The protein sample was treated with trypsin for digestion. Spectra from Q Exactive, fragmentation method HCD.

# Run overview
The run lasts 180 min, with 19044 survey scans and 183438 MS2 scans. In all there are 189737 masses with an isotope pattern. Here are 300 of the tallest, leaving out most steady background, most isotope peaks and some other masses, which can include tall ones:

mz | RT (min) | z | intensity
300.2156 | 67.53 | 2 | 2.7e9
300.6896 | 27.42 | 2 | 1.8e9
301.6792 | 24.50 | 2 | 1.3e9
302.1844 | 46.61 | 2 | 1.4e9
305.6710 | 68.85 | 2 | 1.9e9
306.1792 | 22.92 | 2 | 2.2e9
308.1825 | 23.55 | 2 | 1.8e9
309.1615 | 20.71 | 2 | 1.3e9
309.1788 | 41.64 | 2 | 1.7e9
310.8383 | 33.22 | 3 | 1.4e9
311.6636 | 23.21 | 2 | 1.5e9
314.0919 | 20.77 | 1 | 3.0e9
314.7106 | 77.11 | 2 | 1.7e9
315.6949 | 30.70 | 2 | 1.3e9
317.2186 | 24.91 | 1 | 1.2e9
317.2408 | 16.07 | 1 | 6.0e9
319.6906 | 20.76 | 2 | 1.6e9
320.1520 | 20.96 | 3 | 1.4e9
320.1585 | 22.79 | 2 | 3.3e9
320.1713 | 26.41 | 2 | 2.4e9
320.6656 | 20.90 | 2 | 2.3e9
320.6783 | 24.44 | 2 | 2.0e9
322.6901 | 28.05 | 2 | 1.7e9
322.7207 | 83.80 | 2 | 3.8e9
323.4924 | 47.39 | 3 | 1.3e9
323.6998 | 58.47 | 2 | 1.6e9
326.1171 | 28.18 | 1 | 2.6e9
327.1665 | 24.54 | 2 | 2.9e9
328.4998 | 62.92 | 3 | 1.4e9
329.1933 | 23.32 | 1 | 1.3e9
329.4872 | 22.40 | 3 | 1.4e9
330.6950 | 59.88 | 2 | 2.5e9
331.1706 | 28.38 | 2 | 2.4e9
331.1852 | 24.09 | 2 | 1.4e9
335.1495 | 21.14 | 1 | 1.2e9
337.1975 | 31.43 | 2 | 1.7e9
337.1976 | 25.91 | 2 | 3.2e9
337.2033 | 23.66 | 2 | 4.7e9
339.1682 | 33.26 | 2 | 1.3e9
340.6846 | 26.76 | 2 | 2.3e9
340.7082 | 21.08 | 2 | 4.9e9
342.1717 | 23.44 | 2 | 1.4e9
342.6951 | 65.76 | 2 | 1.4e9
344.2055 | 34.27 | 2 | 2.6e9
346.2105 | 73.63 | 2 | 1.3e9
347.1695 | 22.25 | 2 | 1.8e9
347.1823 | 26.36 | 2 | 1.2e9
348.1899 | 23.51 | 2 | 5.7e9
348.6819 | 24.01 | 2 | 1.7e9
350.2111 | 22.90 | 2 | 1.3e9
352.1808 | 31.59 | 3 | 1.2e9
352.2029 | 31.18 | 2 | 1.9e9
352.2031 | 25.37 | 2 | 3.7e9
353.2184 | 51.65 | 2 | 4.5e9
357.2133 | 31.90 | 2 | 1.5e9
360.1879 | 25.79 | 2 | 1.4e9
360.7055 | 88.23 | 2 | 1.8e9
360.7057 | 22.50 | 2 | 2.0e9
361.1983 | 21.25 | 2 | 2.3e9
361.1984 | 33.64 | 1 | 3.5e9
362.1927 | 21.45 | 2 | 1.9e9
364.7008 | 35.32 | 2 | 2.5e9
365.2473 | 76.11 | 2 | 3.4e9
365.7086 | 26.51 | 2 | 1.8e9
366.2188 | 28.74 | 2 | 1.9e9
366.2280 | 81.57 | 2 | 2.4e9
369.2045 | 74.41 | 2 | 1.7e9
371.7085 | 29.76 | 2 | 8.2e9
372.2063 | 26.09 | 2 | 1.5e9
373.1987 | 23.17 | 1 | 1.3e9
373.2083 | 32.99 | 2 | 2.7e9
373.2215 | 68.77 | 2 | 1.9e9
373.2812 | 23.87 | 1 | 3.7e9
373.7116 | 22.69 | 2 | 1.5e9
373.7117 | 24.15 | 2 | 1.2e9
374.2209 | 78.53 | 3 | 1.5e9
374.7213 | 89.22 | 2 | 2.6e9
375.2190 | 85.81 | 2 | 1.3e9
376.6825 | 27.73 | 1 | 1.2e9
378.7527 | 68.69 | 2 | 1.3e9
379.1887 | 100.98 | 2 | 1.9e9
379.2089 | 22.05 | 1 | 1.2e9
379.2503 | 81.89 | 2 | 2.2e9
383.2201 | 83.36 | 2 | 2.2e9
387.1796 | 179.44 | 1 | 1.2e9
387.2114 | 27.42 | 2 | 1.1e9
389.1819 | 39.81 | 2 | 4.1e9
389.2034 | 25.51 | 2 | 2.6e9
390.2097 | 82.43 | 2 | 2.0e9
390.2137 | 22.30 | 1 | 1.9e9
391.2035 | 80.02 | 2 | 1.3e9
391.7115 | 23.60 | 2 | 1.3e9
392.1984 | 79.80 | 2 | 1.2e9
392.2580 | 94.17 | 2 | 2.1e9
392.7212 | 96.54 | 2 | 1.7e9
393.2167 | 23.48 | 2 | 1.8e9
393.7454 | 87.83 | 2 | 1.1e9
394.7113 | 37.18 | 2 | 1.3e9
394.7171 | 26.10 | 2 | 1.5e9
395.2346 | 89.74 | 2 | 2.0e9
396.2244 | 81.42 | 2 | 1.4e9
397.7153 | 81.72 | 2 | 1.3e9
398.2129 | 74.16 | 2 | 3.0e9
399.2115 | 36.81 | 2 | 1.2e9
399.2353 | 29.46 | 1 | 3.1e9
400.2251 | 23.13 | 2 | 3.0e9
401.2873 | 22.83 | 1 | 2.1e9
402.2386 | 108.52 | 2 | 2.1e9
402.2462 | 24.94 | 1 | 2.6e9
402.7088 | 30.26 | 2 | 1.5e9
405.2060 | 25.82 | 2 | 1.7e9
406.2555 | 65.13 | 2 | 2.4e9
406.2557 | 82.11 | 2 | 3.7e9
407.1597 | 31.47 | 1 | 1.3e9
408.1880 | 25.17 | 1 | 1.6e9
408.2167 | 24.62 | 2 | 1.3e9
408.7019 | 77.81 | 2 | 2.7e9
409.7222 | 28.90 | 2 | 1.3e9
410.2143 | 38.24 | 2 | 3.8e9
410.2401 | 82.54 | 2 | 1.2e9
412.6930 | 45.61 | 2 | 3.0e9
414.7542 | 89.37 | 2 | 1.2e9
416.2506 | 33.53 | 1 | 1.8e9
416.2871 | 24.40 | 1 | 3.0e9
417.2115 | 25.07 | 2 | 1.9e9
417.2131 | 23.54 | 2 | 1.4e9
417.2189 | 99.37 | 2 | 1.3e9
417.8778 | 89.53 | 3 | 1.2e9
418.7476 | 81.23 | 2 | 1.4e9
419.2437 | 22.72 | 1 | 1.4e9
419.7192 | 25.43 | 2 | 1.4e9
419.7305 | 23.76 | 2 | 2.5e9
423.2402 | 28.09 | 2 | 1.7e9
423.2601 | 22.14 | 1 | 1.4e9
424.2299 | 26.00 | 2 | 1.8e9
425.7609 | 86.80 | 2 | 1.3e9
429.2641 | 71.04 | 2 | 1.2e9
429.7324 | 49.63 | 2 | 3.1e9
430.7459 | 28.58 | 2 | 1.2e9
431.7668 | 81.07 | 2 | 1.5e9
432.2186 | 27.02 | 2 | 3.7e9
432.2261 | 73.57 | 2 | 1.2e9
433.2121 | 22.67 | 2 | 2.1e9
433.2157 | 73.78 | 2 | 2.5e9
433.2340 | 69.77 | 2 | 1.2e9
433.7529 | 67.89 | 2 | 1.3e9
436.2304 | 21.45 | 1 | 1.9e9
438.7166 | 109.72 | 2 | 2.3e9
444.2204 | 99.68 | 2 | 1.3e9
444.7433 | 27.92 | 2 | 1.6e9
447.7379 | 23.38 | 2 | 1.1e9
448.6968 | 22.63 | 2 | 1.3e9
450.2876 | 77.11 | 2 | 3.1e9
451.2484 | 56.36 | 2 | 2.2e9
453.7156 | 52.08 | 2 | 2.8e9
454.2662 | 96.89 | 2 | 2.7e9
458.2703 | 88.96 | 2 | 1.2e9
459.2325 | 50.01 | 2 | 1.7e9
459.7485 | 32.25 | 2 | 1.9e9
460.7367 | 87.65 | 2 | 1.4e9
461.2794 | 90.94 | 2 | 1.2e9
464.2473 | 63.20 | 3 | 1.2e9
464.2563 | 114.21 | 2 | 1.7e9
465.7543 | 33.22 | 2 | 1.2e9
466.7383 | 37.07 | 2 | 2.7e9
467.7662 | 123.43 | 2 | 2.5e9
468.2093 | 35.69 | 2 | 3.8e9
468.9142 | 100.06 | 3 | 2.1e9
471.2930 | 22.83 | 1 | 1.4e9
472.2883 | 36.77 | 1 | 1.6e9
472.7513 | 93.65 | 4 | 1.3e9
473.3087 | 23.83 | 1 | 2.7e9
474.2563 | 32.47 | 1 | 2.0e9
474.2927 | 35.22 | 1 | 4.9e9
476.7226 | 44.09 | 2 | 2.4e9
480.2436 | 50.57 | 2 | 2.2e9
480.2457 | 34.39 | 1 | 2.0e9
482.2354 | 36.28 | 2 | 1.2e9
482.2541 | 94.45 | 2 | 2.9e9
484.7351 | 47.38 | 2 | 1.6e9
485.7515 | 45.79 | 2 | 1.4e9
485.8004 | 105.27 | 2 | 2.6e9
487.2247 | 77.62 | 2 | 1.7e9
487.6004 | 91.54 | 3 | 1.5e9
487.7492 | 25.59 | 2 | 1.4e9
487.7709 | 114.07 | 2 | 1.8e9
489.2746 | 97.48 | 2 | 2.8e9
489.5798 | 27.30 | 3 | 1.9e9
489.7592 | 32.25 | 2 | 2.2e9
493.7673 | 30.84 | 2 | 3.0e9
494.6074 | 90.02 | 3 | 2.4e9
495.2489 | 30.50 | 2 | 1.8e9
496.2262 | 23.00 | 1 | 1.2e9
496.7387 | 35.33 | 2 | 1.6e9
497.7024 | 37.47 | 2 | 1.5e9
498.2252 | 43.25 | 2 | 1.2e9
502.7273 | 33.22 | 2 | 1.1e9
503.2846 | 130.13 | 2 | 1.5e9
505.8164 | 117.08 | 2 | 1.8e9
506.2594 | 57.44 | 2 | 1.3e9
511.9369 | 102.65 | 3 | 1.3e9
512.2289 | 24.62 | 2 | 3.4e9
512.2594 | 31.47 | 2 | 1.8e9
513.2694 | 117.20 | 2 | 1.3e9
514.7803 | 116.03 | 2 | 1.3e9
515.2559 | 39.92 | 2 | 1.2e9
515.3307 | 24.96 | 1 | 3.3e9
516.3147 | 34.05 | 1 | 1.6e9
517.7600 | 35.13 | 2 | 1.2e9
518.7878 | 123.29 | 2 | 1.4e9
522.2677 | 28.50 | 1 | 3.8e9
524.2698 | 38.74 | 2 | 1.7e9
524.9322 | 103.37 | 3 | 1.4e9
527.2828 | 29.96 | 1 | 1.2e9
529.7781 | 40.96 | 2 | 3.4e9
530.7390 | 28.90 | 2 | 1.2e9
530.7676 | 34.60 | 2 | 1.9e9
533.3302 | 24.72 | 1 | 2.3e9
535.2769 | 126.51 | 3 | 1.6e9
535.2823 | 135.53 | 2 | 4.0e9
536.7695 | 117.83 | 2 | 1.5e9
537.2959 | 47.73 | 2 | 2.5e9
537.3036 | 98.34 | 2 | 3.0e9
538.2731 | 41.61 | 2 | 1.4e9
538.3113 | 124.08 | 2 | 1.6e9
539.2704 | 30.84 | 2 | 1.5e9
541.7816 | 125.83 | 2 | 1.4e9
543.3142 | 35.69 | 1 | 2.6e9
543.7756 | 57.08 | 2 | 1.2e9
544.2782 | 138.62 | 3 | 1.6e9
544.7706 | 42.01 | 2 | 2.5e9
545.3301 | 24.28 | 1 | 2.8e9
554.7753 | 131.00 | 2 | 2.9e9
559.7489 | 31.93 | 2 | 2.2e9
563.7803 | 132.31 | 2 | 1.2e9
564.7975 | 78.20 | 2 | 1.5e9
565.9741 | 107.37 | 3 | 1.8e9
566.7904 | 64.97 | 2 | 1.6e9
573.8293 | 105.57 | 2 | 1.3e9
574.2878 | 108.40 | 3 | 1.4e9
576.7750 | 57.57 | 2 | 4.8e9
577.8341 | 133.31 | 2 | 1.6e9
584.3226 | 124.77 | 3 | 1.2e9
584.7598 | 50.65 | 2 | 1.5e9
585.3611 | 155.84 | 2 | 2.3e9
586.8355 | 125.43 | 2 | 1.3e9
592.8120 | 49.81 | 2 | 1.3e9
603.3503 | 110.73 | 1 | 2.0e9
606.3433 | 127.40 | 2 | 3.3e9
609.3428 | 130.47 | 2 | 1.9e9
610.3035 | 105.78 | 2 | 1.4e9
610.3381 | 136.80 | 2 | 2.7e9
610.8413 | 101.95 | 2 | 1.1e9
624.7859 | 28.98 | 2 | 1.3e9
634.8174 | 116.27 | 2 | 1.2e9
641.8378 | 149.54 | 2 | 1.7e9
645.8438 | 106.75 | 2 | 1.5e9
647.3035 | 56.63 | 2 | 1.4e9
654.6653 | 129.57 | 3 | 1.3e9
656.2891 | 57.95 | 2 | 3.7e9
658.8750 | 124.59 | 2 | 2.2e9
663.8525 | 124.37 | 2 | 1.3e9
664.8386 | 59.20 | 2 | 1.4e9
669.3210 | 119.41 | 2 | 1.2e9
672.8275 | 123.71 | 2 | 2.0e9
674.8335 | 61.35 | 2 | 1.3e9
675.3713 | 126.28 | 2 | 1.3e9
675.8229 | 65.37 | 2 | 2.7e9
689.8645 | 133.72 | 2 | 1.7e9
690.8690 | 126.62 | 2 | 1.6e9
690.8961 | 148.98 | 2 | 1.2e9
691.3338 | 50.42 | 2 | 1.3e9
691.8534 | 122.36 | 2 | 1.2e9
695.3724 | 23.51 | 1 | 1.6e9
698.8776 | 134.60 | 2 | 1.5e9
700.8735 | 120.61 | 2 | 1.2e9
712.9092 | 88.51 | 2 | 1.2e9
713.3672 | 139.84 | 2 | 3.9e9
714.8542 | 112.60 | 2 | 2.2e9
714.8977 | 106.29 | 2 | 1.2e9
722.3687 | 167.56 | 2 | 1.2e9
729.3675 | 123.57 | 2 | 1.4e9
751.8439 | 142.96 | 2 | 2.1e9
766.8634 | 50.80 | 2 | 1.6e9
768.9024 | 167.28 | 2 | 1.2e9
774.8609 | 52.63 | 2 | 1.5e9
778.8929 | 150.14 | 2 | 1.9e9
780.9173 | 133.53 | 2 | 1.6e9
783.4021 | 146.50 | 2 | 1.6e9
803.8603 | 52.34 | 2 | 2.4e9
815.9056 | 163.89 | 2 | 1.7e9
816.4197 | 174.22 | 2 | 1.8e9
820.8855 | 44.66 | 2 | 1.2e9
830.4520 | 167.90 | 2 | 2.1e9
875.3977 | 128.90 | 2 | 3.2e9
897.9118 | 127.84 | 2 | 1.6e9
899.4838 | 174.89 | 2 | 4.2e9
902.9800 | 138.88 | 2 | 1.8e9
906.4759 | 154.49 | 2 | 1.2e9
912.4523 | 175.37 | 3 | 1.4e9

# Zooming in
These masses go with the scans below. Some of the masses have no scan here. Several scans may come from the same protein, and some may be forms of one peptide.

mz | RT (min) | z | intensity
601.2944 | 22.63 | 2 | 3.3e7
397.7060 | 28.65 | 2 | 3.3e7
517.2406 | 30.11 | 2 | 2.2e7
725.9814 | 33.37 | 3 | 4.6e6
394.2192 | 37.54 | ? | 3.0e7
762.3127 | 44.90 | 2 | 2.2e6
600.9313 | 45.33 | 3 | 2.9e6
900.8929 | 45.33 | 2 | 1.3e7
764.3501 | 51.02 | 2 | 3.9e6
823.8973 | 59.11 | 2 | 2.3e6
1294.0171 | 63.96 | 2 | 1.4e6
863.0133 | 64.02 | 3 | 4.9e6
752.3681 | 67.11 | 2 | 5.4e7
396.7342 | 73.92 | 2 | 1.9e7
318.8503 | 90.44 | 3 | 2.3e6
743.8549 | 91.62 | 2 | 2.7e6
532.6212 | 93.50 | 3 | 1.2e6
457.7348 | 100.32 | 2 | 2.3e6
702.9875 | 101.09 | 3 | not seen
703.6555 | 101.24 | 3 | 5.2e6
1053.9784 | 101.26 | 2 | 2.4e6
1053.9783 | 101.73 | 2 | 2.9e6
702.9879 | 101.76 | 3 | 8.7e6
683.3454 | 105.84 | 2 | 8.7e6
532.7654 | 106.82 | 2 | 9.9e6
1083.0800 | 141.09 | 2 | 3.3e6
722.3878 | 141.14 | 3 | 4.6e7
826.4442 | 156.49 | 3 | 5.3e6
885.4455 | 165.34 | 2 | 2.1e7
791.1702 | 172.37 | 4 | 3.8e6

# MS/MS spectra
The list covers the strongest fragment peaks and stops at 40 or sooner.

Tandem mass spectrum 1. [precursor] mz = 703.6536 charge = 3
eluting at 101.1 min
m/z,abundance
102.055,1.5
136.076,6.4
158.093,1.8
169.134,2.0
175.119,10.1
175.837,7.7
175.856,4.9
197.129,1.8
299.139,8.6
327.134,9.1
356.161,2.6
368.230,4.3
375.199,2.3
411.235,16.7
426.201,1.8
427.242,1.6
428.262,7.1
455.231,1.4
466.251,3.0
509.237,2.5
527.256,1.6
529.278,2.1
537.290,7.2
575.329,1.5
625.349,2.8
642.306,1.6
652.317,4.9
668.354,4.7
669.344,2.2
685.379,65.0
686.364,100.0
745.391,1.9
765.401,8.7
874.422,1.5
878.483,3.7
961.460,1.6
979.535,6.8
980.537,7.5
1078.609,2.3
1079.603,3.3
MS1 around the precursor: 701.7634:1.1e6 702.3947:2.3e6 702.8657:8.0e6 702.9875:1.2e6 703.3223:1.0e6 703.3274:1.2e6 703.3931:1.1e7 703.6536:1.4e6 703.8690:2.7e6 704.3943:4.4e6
Call: TPISNEVEM(+15.99)ESEEQIAER picked at isotope +2 - fairly confident, 85%
From: Lysine methyltransferase 2E (inactive) (KMT2E, A0A8V0XZB7)
Assigned peaks: 102.055: E immonium, 158.093: y1-NH3+, 175.119: y1+, 375.199: y3+, 642.306: b6+, 745.391: y6+, 874.422: y7+, 961.460: y8+

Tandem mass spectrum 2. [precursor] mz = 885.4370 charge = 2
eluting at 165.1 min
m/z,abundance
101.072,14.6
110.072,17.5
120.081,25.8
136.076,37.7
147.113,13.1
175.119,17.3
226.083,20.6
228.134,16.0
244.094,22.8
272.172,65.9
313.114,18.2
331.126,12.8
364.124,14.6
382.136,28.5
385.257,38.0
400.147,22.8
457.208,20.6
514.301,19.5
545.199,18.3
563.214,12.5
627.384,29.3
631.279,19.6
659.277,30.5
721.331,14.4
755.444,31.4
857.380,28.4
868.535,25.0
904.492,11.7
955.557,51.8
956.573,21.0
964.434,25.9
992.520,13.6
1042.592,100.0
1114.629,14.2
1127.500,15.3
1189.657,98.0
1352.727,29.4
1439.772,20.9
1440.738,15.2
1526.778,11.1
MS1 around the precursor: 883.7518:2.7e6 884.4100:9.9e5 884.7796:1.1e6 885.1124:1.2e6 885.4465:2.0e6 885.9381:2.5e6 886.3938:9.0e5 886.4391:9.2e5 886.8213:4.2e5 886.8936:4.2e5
Call: ENSSYFSSLQLELPR - confident, 99%
From: RLF zinc finger (RLF, A0A8V0YP65)
Assigned peaks: 101.072: Q immonium, 120.081: F immonium, 136.076: Y immonium, 175.119: y1+, 226.083: b2-H2O+, 244.094: b2+, 272.172: y2+, 313.114: b3-H2O+, 331.126: b3+, 385.257: y3+, 400.147: b4-H2O+, 514.301: y4+, 563.214: b5-H2O+, 627.384: y5+, 755.444: y6+, 868.535: y7+, 955.557: y8+, 1042.592: y9+, 1189.657: y10+, 1352.727: y11+, 1439.772: y12+, 1526.778: y13+

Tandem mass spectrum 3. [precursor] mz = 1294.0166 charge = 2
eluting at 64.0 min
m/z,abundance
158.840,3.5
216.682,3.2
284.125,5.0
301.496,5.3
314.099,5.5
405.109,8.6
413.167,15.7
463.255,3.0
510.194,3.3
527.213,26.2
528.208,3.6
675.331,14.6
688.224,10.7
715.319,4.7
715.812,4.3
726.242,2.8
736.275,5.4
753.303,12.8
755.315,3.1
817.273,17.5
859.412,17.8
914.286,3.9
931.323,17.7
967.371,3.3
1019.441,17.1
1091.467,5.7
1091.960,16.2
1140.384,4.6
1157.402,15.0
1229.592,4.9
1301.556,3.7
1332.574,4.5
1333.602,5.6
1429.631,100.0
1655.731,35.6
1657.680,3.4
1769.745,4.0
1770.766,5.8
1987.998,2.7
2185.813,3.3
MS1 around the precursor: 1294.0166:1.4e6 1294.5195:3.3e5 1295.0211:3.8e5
Call: DC(+57.02)EPDAENPEPPSEC(+57.02)PSPDTSQK picked at isotope +1 - fairly confident, 90%
From: Lysine methyltransferase 2E (inactive) (KMT2E, A0A8V0XZB7)
Assigned peaks: 284.125: int(PDA), 405.109: b3+, 413.167: int(EPDA), 463.255: y4+, 527.213: int(PDAEN), 675.331: y6+, 688.224: b6+, 715.319: y13++, 817.273: b7+, 859.412: y8+, 914.286: b8-NH3+, 931.323: b8+, 1019.441: y9+, 1091.467: y20++, 1091.960: y20++ isotope, 1140.384: b10-NH3+, 1157.402: b10+, 1332.574: y12+, 1429.631: y13+, 1655.731: y15+, 1769.745: y16+

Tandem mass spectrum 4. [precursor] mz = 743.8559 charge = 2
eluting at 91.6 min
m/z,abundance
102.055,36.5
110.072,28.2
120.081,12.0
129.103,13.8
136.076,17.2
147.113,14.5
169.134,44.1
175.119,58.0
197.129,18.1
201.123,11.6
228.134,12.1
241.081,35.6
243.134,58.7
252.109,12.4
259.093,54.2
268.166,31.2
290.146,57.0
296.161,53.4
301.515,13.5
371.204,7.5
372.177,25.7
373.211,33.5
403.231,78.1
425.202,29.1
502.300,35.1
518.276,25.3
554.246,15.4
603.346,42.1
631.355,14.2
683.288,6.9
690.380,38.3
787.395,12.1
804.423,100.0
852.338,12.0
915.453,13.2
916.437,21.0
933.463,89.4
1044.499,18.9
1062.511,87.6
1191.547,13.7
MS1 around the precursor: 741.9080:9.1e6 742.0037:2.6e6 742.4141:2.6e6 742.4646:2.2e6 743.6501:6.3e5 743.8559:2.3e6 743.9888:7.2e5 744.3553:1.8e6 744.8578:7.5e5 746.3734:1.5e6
Call: (-17.03)-QALEEENSTVIDR - confident, 99%
From: Lysine methyltransferase 2E (inactive) (KMT2E, A0A8V0XZB7)
Assigned peaks: 102.055: E immonium, 175.119: y1+, 201.123: int(TV), 241.081: int(EE-H2O), 243.134: int(LE), 259.093: int(EE), 268.166: a3+, 290.146: y2+, 296.161: b3+, 372.177: int(LEE), 403.231: y3+, 425.202: b4+, 502.300: y4+, 554.246: b5+, 603.346: y5+, 683.288: b6+, 690.380: y6+, 787.395: y7-NH3+, 804.423: y7+, 915.453: y8-H2O+, 916.437: y8-NH3+, 933.463: y8+, 1044.499: y9-H2O+, 1062.511: y9+, 1191.547: y10+

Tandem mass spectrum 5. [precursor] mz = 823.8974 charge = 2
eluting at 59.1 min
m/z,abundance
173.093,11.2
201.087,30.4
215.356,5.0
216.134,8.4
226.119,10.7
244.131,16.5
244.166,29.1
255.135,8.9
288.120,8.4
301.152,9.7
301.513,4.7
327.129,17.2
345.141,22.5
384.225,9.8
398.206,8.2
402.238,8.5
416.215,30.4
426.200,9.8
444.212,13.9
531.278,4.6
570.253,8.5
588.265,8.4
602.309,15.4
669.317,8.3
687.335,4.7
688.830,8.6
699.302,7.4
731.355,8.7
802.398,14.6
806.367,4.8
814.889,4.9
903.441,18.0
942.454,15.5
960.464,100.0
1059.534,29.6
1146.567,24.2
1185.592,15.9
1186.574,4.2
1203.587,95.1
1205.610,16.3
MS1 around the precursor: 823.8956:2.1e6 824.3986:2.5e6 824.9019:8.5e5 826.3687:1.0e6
Call: AESGVGSVGTAEAEGTPK - confident, 99%
From: Nuclear receptor corepressor 2 (NCOR2, A0A8V1A155)
Assigned peaks: 173.093: a2+, 201.087: b2+, 226.119: int(SGV-H2O), 244.131: int(SGV), 244.166: y2+, 288.120: b3+, 301.152: int(SGVG), 327.129: b4-H2O+, 345.141: b4+, 384.225: y4-H2O+, 402.238: y4+, 416.215: a5+, 426.200: b5-H2O+, 444.212: b5+, 531.278: y5+, 570.253: b7-H2O+, 588.265: b7+, 602.309: y6+, 669.317: b8-H2O+, 687.335: b8+, 731.355: y7+, 802.398: y8+, 814.889: p-H2O++, 903.441: y9+, 942.454: y10-H2O+, 960.464: y10+, 1059.534: y11+, 1146.567: y12+, 1185.592: y13-H2O+, 1186.574: y13-NH3+, 1203.587: y13+

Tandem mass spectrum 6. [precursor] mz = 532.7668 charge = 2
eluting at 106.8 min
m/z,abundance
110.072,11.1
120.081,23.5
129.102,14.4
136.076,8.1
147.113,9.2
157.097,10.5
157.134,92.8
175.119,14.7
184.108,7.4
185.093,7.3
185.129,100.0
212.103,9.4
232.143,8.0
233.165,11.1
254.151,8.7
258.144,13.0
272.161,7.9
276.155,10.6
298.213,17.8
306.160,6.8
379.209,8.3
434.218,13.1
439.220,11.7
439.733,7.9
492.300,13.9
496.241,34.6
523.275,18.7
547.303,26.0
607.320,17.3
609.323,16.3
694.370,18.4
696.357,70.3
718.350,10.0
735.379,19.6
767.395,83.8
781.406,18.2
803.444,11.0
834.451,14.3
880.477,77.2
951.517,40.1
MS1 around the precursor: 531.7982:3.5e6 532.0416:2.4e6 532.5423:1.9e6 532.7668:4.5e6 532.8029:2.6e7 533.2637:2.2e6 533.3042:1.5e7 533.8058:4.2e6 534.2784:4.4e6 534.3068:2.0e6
Call: EGPSFLQMR - fairly confident, 90%
From: RLF zinc finger (RLF, A0A8V0YP65)
Assigned peaks: 120.081: F immonium, 175.119: y1+, 306.160: y2+, 434.218: y3+, 439.733: y7++, 547.303: y4+, 694.370: y5+, 781.406: y6+

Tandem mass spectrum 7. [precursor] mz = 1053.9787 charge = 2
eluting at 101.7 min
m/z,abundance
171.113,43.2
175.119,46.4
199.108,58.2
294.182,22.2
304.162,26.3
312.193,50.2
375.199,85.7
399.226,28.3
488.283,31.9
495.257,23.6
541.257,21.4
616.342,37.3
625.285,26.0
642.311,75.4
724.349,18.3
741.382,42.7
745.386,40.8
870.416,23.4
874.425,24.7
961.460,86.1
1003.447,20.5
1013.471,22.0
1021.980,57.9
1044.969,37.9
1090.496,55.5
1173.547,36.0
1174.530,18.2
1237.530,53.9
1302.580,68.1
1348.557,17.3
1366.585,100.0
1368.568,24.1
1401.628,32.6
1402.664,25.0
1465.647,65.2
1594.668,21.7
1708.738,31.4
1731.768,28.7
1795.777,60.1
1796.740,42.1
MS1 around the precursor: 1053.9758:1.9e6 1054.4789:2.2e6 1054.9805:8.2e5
Call: TPISNEVEM(+15.99)ESEEQIAER - confident, 99%
From: Lysine methyltransferase 2E (inactive) (KMT2E, A0A8V0XZB7)
Assigned peaks: 171.113: a2+, 175.119: y1+, 199.108: b2+, 294.182: b3-H2O+, 304.162: y2+, 312.193: b3+, 375.199: y3+, 399.226: b4+, 488.283: y4+, 495.257: b5-H2O+, 616.342: y5+, 625.285: b6-NH3+, 642.311: b6+, 724.349: b7-NH3+, 741.382: b7+, 745.386: y6+, 870.416: b8+, 874.425: y7+, 961.460: y8+, 1003.447: y17++, 1021.980: p-CH4SO++, 1044.969: p-H2O++, 1090.496: y9+, 1173.547: y10-CH4SO+, 1237.530: y10+, 1302.580: y11-CH4SO+, 1348.557: y11-H2O+, 1366.585: y11+, 1465.647: y12+, 1708.738: y14+, 1731.768: y15-CH4SO+, 1795.777: y15+

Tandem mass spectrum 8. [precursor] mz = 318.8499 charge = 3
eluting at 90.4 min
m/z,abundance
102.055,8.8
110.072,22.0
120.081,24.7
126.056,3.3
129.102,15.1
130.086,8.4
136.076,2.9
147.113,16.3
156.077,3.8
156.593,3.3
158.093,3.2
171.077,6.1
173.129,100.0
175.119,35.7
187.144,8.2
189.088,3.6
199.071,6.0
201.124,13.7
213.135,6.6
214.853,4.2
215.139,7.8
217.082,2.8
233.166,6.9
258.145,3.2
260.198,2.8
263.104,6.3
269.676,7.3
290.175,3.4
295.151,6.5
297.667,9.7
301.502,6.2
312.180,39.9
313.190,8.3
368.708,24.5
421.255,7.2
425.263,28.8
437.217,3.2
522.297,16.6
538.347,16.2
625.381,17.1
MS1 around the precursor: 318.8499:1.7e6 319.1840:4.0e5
Call: LESSILRH - fairly confident, 85%; or TSIDLIHR - doubtful, 10%
From: RLF zinc finger (RLF, A0A8V0YP65)
Assigned peaks under the best match: 102.055: E immonium, 110.072: H immonium, 156.077: y1+, 156.593: y2++, 213.135: y3++, 215.139: a2+, 269.676: y4++, 295.151: y2-NH3+, 312.180: y2+, 313.190: y5++, 425.263: y3+, 538.347: y4+, 625.381: y5+

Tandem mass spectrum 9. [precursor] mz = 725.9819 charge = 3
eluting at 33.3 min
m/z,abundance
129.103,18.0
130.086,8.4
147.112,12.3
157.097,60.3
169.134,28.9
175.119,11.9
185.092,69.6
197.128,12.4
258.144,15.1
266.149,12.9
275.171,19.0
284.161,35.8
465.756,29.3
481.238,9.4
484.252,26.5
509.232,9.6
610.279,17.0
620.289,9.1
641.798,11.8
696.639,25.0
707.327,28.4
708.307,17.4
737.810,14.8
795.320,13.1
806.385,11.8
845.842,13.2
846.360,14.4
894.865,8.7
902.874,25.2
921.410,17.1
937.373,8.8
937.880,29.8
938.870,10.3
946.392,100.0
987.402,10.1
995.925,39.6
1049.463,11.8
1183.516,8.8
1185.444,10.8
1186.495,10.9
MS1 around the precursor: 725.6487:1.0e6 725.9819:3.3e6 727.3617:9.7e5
Call: SPVSNTDC(+57.02)QHQDVSSEEQK picked at isotope +1 - confident, 99%
From: RLF zinc finger (RLF, A0A8V0YP65)
Assigned peaks: 129.103: y1-H2O+, 130.086: y1-NH3+, 147.112: y1+, 157.097: a2+, 169.134: int(PV-CO), 185.092: b2+, 197.128: int(PV), 258.144: y2-NH3+, 266.149: b3-H2O+, 275.171: y2+, 284.161: b3+, 620.289: y5+, 696.639: y18+++, 707.327: y6+, 737.810: y12++, 795.320: y13++, 806.385: y7+, 845.842: y14++, 902.874: y15++, 921.410: y8+, 937.373: y16-H2O++, 937.880: y16-NH3++, 946.392: y16++, 987.402: y17-NH3++, 995.925: y17++, 1049.463: y9+

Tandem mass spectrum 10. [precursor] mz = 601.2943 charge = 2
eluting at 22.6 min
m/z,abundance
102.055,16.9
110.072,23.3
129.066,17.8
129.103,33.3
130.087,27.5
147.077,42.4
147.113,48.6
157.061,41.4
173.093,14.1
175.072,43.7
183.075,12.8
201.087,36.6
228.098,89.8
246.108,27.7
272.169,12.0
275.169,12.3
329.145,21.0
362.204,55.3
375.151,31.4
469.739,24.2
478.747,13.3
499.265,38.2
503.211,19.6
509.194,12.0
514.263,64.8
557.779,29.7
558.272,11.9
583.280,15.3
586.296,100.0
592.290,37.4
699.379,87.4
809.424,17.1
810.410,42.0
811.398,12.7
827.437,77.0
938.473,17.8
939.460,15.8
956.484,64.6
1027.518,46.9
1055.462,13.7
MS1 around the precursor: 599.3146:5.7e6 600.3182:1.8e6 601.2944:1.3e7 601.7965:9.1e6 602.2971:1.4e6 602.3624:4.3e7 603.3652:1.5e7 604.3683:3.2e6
Call: SSAEQLSHSQK - confident, 99%
From: Lysine methyltransferase 2E (inactive) (KMT2E, A0A8V0XZB7)
Assigned peaks: 102.055: E immonium, 110.072: H immonium, 129.103: y1-H2O+, 130.087: y1-NH3+, 147.077: a2+, 147.113: y1+, 157.061: b2-H2O+, 173.093: int(AE-CO), 175.072: b2+, 183.075: int(AE-H2O), 201.087: int(AE), 228.098: b3-H2O+, 246.108: b3+, 275.169: y2+, 329.145: int(AEQ), 362.204: y3+, 375.151: b4+, 469.739: y8-H2O++, 478.747: y8++, 499.265: y4+, 503.211: b5+, 514.263: y9++, 557.779: y10++, 586.296: y5+, 592.290: p-H2O++, 699.379: y6+, 809.424: y7-H2O+, 810.410: y7-NH3+, 827.437: y7+, 938.473: y8-H2O+, 939.460: y8-NH3+, 956.484: y8+, 1027.518: y9+

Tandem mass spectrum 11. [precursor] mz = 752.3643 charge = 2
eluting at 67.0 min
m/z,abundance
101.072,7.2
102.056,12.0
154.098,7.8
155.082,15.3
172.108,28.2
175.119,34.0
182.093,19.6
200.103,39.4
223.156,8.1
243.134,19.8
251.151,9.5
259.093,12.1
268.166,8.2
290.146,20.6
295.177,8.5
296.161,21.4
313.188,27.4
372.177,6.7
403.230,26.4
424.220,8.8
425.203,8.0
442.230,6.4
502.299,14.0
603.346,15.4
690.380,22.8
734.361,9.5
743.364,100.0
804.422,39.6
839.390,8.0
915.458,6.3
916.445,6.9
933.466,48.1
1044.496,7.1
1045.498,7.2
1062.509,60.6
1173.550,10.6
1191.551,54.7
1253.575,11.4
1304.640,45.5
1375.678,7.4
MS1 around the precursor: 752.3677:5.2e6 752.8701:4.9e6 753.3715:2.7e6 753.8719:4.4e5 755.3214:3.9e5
Relative to scan 4, the neutral mass is about 17.02 Da heavier. The peaks in common include that scan's y3+, y4+, y5+, y6+, y7+, y8+, y9+ and y10+. Moved by the same mass: that scan's b4+ to 442.230.
Call: QALEEENSTVIDR - confident, 99%
From: Lysine methyltransferase 2E (inactive) (KMT2E, A0A8V0XZB7)
Assigned peaks: 101.072: a1+, 102.056: E immonium, 172.108: a2+, 175.119: y1+, 182.093: b2-H2O+, 200.103: b2+, 243.134: int(LE), 259.093: int(EE), 290.146: y2+, 295.177: b3-H2O+, 296.161: b3-NH3+, 313.188: b3+, 372.177: int(LEE), 403.230: y3+, 424.220: b4-H2O+, 425.203: b4-NH3+, 442.230: b4+, 502.299: y4+, 603.346: y5+, 690.380: y6+, 743.364: p-H2O++, 804.422: y7+, 915.458: y8-H2O+, 916.445: y8-NH3+, 933.466: y8+, 1044.496: y9-H2O+, 1045.498: y9-H2O+ isotope, 1062.509: y9+, 1173.550: y10-H2O+, 1191.551: y10+, 1304.640: y11+, 1375.678: y12+

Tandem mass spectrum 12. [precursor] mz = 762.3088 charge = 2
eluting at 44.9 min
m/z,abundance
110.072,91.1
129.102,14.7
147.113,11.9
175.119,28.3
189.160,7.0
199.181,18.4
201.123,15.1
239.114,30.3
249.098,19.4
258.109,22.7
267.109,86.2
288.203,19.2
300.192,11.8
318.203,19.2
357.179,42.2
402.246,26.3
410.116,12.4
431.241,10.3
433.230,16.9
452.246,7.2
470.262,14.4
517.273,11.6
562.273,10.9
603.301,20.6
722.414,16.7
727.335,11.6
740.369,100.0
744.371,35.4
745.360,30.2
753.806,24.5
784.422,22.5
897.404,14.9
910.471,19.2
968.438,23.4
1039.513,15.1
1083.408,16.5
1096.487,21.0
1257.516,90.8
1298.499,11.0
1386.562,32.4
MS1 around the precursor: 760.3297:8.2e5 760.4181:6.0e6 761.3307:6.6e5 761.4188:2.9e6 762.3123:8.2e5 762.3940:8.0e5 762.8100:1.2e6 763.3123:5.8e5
Call: none found

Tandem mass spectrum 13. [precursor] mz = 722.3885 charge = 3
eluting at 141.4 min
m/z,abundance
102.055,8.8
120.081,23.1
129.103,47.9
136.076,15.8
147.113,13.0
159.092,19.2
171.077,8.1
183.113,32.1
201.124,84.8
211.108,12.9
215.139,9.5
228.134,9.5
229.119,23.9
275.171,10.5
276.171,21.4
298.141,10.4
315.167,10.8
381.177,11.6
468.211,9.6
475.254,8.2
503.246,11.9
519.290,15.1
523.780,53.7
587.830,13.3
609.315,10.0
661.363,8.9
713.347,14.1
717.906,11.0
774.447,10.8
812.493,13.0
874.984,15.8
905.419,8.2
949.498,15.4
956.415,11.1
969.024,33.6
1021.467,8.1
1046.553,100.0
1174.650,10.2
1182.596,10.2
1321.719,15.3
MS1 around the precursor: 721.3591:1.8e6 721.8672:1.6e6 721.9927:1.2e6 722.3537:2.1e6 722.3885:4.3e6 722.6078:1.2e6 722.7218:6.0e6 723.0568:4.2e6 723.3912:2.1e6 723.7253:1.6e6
Call: EVSTSNLIFKPPVESYVQK - confident, 99%
From: Lysine methyltransferase 2E (inactive) (KMT2E, A0A8V0XZB7)
Assigned peaks: 102.055: a1+, 120.081: F immonium, 129.103: y1-H2O+, 136.076: Y immonium, 147.113: y1+, 201.124: a2+, 211.108: b2-H2O+, 228.134: int(NL), 229.119: b2+, 275.171: y2+, 276.171: int(FK), 298.141: b3-H2O+, 315.167: int(SNL), 475.254: y8++, 519.290: y4-H2O+, 523.780: y9++, 587.830: y10++, 661.363: y11++, 713.347: b7-H2O+, 717.906: y12++, 774.447: y13++, 874.984: y15++, 949.498: y8+, 969.024: y17++, 1046.553: y9+, 1174.650: y10+, 1321.719: y11+

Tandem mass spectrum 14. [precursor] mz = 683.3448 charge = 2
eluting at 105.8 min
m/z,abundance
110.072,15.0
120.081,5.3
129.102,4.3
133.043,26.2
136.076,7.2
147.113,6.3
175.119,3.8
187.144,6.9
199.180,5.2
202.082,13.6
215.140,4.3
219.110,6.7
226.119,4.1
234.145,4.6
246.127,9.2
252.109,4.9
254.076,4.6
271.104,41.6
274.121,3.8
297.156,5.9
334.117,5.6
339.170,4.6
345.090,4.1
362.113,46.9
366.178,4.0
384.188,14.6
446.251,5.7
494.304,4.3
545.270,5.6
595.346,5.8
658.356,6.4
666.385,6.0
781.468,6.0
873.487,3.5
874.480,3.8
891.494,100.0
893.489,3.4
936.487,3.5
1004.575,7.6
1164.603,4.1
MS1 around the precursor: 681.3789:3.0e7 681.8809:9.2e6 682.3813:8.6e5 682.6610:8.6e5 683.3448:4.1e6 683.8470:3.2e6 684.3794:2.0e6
Call: SNC(+57.02)IPQATFLSK - confident, 99%
From: RLF zinc finger (RLF, A0A8V0YP65)
Assigned peaks: 120.081: F immonium, 129.102: y1-H2O+, 133.043: C(cam) immonium, 147.113: y1+, 202.082: b2+, 226.119: int(PQ), 234.145: y2+, 246.127: int(C(+57.02)I-CO), 274.121: int(C(+57.02)I), 297.156: int(PQA), 334.117: a3+, 345.090: b3-NH3+, 362.113: b3+, 446.251: y8++, 545.270: int(PQATF), 595.346: y5+, 658.356: int(PQATFL), 666.385: y6+, 873.487: y8-H2O+, 891.494: y8+, 1004.575: y9+, 1164.603: y10+

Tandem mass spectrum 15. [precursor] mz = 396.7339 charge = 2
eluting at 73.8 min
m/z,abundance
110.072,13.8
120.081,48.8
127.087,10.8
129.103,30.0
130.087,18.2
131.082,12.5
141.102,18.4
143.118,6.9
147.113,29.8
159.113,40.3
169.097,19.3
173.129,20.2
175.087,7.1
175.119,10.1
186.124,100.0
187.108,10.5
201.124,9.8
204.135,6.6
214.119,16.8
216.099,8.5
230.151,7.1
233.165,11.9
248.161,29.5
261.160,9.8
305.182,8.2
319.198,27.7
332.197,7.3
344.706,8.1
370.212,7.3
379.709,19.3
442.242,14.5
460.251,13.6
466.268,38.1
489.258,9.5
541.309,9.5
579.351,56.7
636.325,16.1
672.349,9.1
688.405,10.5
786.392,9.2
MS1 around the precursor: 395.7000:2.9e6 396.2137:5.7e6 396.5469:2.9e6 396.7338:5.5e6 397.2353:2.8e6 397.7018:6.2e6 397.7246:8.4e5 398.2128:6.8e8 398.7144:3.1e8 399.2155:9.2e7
Call: NVLFATK - confident, 99%
From: RLF zinc finger (RLF, A0A8V0YP65)
Assigned peaks: 120.081: F immonium, 129.103: y1-H2O+, 130.087: y1-NH3+, 147.113: y1+, 186.124: a2+, 214.119: b2+, 230.151: y2-H2O+, 233.165: int(LF-CO), 248.161: y2+, 261.160: int(LF), 319.198: y3+, 332.197: int(LFA), 466.268: y4+, 579.351: y5+

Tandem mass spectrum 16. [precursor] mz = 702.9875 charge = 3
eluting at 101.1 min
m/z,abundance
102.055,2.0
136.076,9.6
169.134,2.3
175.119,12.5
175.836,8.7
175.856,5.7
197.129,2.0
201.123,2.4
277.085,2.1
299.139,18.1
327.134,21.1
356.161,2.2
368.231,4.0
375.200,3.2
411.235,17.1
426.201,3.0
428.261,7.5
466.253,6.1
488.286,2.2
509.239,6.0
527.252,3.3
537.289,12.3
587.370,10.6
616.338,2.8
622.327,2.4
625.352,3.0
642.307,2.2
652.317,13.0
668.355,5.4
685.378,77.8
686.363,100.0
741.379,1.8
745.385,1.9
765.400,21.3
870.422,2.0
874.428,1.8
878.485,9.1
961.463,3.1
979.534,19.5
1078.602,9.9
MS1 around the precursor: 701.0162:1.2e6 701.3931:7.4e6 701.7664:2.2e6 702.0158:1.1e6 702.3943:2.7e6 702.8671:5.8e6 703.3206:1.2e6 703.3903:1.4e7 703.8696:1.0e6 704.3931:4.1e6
Same neutral mass as scan 7, in a different charge state. Recurring here: scan 7's b8+, y1+, y3+, y4+, y5+, y6+, y7+ and y8+.
Call: TPISNEVEM(+15.99)ESEEQIAER - fairly confident, 90%
From: Lysine methyltransferase 2E (inactive) (KMT2E, A0A8V0XZB7)
Assigned peaks: 102.055: E immonium, 175.119: y1+, 375.200: y3+, 488.286: y4+, 616.338: y5+, 642.307: b6+, 741.379: b7+, 745.385: y6+, 870.422: b8+, 874.428: y7+, 961.463: y8+
Apparently also in the isolation window: YYVTIIDAPGHR/2 at m/z 702.87, with 327.134: b2+, 426.201: b3+, 466.253: y4+, 527.252: b4+, 537.289: y5+, 652.317: y6+, 765.400: y7+, 878.485: y8+, 979.534: y9+, 1078.602: y10+

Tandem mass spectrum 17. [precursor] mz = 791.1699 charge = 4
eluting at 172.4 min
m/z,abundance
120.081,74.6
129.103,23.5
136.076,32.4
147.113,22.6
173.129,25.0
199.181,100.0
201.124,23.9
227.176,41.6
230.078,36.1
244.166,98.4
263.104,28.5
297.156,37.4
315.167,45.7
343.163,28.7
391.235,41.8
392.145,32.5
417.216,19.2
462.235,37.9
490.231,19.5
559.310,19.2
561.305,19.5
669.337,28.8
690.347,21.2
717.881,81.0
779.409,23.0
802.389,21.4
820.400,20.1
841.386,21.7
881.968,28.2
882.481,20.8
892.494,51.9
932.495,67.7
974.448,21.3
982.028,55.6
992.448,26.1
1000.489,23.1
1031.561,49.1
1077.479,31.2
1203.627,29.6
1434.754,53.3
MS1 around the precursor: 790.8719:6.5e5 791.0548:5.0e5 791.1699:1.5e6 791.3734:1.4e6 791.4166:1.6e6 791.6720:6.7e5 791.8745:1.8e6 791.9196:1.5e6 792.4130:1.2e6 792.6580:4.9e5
Call: LIEESAIDEVVVTNTIPHEIQK(+58.01)LQC(+57.02)PK - doubtful, 30%
From: Phosphoribosyl pyrophosphate synthase-associated protein 2 (PRPSAP2, Q5ZL26), if the peptide is right
Assigned peaks: 129.103: y1-H2O+, 147.113: y1+, 199.181: a2+, 227.176: b2+, 244.166: y2+, 297.156: int(VTN-H2O), 315.167: int(VTN), 1000.489: b9+, 1203.627: y20++

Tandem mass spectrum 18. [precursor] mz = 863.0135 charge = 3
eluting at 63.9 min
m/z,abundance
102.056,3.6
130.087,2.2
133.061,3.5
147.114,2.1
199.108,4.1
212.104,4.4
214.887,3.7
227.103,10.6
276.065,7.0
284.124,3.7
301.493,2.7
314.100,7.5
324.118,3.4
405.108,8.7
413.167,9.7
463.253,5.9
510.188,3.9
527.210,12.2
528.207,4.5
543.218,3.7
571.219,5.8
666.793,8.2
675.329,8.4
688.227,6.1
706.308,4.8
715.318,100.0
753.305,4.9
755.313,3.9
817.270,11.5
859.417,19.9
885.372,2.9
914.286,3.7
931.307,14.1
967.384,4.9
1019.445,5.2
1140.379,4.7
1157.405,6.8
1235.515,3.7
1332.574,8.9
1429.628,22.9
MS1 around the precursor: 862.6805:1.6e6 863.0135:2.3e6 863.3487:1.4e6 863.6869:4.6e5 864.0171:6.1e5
Call: DC(+57.02)EPDAENPEPPSEC(+57.02)PSPDTSQK picked at isotope +1 - confident, 99%
From: Lysine methyltransferase 2E (inactive) (KMT2E, A0A8V0XZB7)
Assigned peaks: 102.056: E immonium, 130.087: y1-NH3+, 147.114: y1+, 199.108: int(EP-CO), 212.104: int(NP), 227.103: int(EP), 276.065: b2+, 284.124: int(PDA), 405.108: b3+, 413.167: int(EPDA), 463.253: y4+, 527.210: int(PDAEN), 571.219: int(PPSEC(+57.02)), 666.793: y12++, 675.329: y6+, 688.227: b6+, 706.308: y13-H2O++, 715.318: y13++, 817.270: b7+, 859.417: y8+, 914.286: b8-NH3+, 931.307: b8+, 1019.445: y9+, 1140.379: b10-NH3+, 1157.405: b10+, 1235.515: y11+, 1332.574: y12+, 1429.628: y13+

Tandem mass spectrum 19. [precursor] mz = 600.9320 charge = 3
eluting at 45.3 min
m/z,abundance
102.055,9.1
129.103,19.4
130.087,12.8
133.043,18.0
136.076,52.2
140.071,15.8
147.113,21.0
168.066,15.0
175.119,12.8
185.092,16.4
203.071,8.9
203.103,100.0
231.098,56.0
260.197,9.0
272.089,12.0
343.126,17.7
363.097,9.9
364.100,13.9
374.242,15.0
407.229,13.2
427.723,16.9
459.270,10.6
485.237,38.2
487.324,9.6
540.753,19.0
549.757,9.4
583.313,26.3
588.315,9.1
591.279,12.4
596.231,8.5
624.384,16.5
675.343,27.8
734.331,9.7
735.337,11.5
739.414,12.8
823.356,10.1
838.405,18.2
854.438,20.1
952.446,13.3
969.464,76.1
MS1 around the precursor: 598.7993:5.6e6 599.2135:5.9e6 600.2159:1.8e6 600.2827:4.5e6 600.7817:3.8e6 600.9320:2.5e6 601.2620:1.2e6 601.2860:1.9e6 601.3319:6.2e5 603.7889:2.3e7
Call: YEEANNNQYSEGVQR - fairly confident, 90%
From: Lysine methyltransferase 2E (inactive) (KMT2E, A0A8V0XZB7)
Assigned peaks: 102.055: E immonium, 136.076: Y immonium, 175.119: y1+, 459.270: y4+, 540.753: y9++, 588.315: y5+, 675.343: y6+, 838.405: y7+

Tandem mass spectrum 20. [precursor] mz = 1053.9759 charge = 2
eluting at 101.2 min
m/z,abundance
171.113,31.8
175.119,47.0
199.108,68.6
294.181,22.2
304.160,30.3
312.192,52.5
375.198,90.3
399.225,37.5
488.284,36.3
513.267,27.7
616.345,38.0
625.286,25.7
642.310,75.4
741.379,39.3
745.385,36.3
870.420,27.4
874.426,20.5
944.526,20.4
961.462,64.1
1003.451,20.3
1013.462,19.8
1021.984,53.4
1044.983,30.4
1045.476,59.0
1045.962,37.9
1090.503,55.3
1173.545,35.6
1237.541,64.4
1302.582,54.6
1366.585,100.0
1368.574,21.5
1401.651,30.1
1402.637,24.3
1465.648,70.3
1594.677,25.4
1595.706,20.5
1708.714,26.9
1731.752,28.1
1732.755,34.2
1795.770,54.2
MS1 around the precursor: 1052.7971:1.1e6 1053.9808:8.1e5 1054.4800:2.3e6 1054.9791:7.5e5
Same neutral mass as scan 16, in a different charge state and at about the same time. Shared peaks include scan 16's b8+, y1+, y3+, y4+, y5+, y6+, y7+ and y8+.
Call: TPISNEVEM(+15.99)ESEEQIAER - confident, 99%
From: Lysine methyltransferase 2E (inactive) (KMT2E, A0A8V0XZB7)
Assigned peaks: 171.113: a2+, 175.119: y1+, 199.108: b2+, 294.181: b3-H2O+, 304.160: y2+, 312.192: b3+, 375.198: y3+, 399.225: b4+, 488.284: y4+, 513.267: b5+, 616.345: y5+, 625.286: b6-NH3+, 642.310: b6+, 741.379: b7+, 745.385: y6+, 870.420: b8+, 874.426: y7+, 961.462: y8+, 1003.451: y17++, 1021.984: p-CH4SO++, 1044.983: p-H2O++, 1045.476: p-NH3++, 1090.503: y9+, 1173.545: y10-CH4SO+, 1237.541: y10+, 1302.582: y11-CH4SO+, 1366.585: y11+, 1401.651: y12-CH4SO+, 1465.648: y12+, 1594.677: y13+, 1732.755: b15+, 1795.770: y15+

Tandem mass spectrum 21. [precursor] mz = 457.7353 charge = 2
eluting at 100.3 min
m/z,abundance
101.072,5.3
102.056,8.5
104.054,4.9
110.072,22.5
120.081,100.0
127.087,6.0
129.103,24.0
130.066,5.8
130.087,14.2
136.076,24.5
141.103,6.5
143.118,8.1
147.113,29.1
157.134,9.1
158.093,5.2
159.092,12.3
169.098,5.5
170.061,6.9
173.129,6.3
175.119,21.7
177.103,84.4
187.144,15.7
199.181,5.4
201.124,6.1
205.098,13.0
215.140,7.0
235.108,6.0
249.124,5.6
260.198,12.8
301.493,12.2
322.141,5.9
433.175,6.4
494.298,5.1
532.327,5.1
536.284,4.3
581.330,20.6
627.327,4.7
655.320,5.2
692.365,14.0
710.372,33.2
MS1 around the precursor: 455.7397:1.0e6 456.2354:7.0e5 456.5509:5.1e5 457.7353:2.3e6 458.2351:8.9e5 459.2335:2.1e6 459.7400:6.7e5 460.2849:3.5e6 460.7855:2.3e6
Call: GFESSFLK - confident, 99%
From: RLF zinc finger (RLF, A0A8V0YP65)
Assigned peaks: 102.056: E immonium, 120.081: F immonium, 129.103: y1-H2O+, 130.087: y1-NH3+, 147.113: y1+, 177.103: a2+, 205.098: b2+, 235.108: int(SF), 260.198: y2+, 322.141: int(SSF), 494.298: y4+, 581.330: y5+, 692.365: y6-H2O+, 710.372: y6+

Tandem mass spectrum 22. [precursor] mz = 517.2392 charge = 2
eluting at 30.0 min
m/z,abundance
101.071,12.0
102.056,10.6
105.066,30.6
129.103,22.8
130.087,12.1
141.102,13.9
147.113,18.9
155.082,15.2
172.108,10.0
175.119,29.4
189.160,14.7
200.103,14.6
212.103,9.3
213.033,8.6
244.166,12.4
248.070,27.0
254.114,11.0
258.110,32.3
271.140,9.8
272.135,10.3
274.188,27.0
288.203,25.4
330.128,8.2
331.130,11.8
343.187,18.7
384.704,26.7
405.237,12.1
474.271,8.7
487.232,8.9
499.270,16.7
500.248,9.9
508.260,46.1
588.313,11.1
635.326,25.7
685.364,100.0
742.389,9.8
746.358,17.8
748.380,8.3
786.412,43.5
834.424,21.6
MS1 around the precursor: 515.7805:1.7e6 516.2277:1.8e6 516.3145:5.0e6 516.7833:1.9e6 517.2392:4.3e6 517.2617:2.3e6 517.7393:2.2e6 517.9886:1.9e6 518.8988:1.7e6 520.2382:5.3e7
Call: SC(+57.02)TPNAEVR - confident, 99%
From: Lysine methyltransferase 2E (inactive) (KMT2E, A0A8V0XZB7) (or a close relative)
Assigned peaks: 102.056: E immonium, 175.119: y1+, 248.070: b2+, 274.188: y2+, 343.187: y6++, 384.704: y7-H2O++, 474.271: y4+, 588.313: y5+, 685.364: y6+, 786.412: y7+

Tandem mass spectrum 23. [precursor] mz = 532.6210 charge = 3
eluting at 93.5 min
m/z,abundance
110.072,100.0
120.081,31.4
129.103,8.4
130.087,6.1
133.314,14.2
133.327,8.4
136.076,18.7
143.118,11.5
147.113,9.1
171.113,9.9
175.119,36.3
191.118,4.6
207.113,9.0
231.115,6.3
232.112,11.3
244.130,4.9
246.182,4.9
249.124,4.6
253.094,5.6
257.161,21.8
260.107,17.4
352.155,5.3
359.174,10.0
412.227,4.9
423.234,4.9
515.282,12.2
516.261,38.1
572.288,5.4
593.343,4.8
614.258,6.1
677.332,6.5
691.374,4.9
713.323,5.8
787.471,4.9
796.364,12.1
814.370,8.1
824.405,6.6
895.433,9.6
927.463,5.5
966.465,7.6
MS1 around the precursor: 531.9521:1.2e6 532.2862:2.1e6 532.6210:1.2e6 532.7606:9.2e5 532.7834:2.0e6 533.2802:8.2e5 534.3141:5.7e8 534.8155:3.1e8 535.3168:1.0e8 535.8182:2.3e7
Call: AGLTHIITM(+15.99)DLHQK picked at isotope +2 - tentative, 45%; or AGLTHLITM(+15.99)DLHQK picked at isotope +2 - doubtful, 15%
From: Phosphoribosyl pyrophosphate synthase-associated protein 2 (PRPSAP2, Q5ZL26) (or a close relative), if the peptide is right
Assigned peaks under the best match: 110.072: H immonium, 129.103: y1-H2O+, 130.087: y1-NH3+, 147.113: y1+, 257.161: y2-H2O+, 412.227: y3+, 593.343: b6+

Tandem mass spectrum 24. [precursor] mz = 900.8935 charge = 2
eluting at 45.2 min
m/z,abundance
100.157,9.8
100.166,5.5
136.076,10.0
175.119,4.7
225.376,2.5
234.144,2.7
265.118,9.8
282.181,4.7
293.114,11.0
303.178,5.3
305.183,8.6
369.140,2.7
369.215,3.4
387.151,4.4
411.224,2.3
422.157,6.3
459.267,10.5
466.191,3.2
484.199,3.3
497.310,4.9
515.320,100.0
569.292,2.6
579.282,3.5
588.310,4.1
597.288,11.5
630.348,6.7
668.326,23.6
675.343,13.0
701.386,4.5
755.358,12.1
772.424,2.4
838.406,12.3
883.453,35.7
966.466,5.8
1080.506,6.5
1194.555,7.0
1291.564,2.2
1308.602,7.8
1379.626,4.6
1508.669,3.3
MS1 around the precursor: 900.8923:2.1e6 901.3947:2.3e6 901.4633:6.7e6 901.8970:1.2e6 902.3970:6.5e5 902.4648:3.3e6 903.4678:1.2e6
The same neutral mass as scan 19, at another charge and at about the same time. The peaks in common include that scan's y1+, y4+, y5+, y6+ and y7+.
Call: YEEANNNQYSEGVQR - confident, 99%
From: Lysine methyltransferase 2E (inactive) (KMT2E, A0A8V0XZB7)
Assigned peaks: 136.076: Y immonium, 175.119: y1+, 265.118: a2+, 293.114: b2+, 303.178: y2+, 422.157: b3+, 459.267: y4+, 588.310: y5+, 675.343: y6+, 838.406: y7+, 966.466: y8+, 1080.506: y9+, 1194.555: y10+, 1291.564: y11-NH3+, 1308.602: y11+, 1379.626: y12+, 1508.669: y13+

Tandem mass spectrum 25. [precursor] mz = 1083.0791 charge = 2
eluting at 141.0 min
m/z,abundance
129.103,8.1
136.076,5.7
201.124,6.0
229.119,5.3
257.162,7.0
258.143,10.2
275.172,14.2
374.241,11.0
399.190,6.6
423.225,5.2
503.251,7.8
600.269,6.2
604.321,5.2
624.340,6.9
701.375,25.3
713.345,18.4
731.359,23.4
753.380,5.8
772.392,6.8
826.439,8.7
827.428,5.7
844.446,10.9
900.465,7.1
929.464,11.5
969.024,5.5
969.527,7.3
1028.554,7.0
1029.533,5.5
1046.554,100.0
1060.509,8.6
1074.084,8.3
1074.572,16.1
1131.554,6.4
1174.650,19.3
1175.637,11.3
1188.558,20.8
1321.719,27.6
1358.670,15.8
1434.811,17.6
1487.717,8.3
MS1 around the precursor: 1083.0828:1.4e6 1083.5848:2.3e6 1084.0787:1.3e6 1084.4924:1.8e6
The same neutral mass as scan 13, at another charge and at about the same time. Shared peaks include that scan's b2+, y2+, y9+, y10+, y11+ and y17++.
Call: EVSTSNLIFKPPVESYVQK - confident, 99%
From: Lysine methyltransferase 2E (inactive) (KMT2E, A0A8V0XZB7)
Assigned peaks: 129.103: y1-H2O+, 136.076: Y immonium, 201.124: a2+, 229.119: b2+, 257.162: y2-H2O+, 258.143: y2-NH3+, 275.172: y2+, 374.241: y3+, 399.190: b4-H2O+, 423.225: int(PPVE), 600.269: b6-H2O+, 624.340: y5+, 713.345: b7-H2O+, 731.359: b7+, 753.380: y6+, 826.439: b8-H2O+, 844.446: b8+, 969.024: y17++, 969.527: y17++ isotope, 1028.554: y9-H2O+, 1029.533: y9-NH3+, 1046.554: y9+, 1074.084: p-H2O++, 1074.572: p-NH3++, 1174.650: y10+, 1321.719: y11+, 1434.811: y12+

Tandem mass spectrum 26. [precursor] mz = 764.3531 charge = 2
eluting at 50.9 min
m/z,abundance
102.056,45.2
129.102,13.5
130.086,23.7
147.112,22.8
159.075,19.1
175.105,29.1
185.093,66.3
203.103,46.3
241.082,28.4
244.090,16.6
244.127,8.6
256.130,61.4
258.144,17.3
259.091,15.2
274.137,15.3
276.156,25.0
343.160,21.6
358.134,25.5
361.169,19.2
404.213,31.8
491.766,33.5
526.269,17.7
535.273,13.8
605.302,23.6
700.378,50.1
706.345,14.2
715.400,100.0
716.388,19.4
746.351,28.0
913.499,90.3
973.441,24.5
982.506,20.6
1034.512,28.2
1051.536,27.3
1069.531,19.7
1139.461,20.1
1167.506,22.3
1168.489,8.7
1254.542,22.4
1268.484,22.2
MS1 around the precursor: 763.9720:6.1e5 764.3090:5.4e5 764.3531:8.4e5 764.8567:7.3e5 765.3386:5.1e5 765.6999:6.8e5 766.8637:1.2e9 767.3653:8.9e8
Call: TTASSS(+79.97)PTPTLQEK - confident, 98%
From: RLF zinc finger (RLF, A0A8V0YP65)
Assigned peaks: 102.056: E immonium, 129.102: y1-H2O+, 130.086: y1-NH3+, 147.112: y1+, 159.075: int(AS), 175.105: a2+, 185.093: b2-H2O+, 203.103: b2+, 256.130: b3-H2O+, 258.144: y2-H2O+, 274.137: b3+, 276.156: y2+, 343.160: b4-H2O+, 361.169: b4+, 404.213: y3+, 491.766: y9-H3PO4++, 535.273: y10-H3PO4++, 715.400: y6+, 913.499: y8+, 982.506: y9-H3PO4+, 1069.531: y10-H3PO4+, 1167.506: y10+, 1254.542: y11+

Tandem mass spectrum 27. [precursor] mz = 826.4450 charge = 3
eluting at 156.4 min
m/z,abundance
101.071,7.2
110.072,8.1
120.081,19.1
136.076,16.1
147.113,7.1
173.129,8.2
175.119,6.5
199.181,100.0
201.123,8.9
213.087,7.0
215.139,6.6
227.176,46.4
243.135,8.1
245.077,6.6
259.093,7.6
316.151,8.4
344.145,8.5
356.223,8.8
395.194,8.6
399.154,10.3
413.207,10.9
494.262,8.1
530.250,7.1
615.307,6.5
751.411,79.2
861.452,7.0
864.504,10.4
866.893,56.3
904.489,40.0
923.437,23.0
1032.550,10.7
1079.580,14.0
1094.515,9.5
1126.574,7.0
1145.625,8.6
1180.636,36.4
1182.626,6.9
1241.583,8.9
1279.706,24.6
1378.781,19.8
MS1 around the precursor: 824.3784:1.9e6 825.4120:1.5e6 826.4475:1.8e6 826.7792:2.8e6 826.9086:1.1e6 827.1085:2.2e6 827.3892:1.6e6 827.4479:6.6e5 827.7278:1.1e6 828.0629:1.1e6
Call: LIEESAIDEVVVTNTIPHEIQK - confident, 99%
From: Phosphoribosyl pyrophosphate synthase-associated protein 2 (PRPSAP2, Q5ZL26)
Assigned peaks: 101.071: Q immonium, 110.072: H immonium, 147.113: y1+, 173.129: int(VT-CO), 199.181: a2+, 201.123: int(VT), 215.139: int(TI), 227.176: b2+, 243.135: int(IE), 245.077: int(DE), 259.093: int(EE), 344.145: int(DEV), 356.223: b3+, 751.411: y6+, 861.452: y15++, 864.504: y7+, 1079.580: y9+, 1180.636: y10+, 1182.626: y21++, 1279.706: y11+, 1378.781: y12+

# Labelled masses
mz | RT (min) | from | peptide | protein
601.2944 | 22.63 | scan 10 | SSAEQLSHSQK | KMT2E
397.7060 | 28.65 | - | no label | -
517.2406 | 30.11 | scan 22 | SC(+57.02)TPNAEVR | KMT2E (or a close relative)
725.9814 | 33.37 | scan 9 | SPVSNTDC(+57.02)QHQDVSSEEQK picked at isotope +1 | RLF
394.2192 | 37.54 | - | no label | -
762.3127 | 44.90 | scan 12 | no label | -
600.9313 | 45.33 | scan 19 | YEEANNNQYSEGVQR | KMT2E
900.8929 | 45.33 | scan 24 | YEEANNNQYSEGVQR | KMT2E
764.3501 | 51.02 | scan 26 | TTASSS(+79.97)PTPTLQEK | RLF
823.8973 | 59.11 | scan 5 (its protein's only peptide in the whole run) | AESGVGSVGTAEAEGTPK | NCOR2 (rests on one peptide)
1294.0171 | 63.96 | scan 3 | DC(+57.02)EPDAENPEPPSEC(+57.02)PSPDTSQK picked at isotope +1 | KMT2E
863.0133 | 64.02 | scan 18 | DC(+57.02)EPDAENPEPPSEC(+57.02)PSPDTSQK picked at isotope +1 | KMT2E
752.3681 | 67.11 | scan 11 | QALEEENSTVIDR | KMT2E
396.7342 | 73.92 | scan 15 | NVLFATK | RLF
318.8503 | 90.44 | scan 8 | LESSILRH | RLF
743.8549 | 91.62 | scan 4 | (-17.03)-QALEEENSTVIDR | KMT2E
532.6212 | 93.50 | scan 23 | AGLTHIITM(+15.99)DLHQK picked at isotope +2 (only a guess) | PRPSAP2 (or a close relative), if the peptide is right
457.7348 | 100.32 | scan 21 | GFESSFLK | RLF
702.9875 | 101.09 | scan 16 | TPISNEVEM(+15.99)ESEEQIAER | KMT2E
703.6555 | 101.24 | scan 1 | TPISNEVEM(+15.99)ESEEQIAER picked at isotope +2 | KMT2E
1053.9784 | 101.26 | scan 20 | TPISNEVEM(+15.99)ESEEQIAER | KMT2E
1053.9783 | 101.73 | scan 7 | TPISNEVEM(+15.99)ESEEQIAER | KMT2E
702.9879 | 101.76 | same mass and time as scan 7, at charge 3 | TPISNEVEM(+15.99)ESEEQIAER | KMT2E
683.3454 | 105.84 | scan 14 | SNC(+57.02)IPQATFLSK | RLF
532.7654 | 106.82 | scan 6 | EGPSFLQMR | RLF
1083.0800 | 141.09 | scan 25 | EVSTSNLIFKPPVESYVQK | KMT2E
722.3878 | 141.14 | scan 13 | EVSTSNLIFKPPVESYVQK | KMT2E
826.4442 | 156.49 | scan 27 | LIEESAIDEVVVTNTIPHEIQK | PRPSAP2
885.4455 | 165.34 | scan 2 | ENSSYFSSLQLELPR | RLF
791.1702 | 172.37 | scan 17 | LIEESAIDEVVVTNTIPHEIQK(+58.01)LQC(+57.02)PK (only a guess) | PRPSAP2, if the peptide is right

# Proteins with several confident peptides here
- Scans 1, 3, 4, 7, 10, 11, 13, 16, 18, 19, 20, 22, 24 and 25: 7 peptides of Lysine methyltransferase 2E (inactive) (KMT2E, A0A8V0XZB7). These scans cover residues 282-296, 313-331, 403-411, 545-562, 814-826, 1278-1300 and 1377-1387 of its 1717 residues. 1 of the peptides could also come from a close relative.
- Scans 2, 6, 8, 9, 14, 15, 21 and 26: 8 peptides of RLF zinc finger (RLF, A0A8V0YP65). These scans cover residues 169-177, 184-195, 589-602, 1540-1547, 1612-1630, 1684-1698, 1717-1723 and 1744-1751 of its 1888 residues.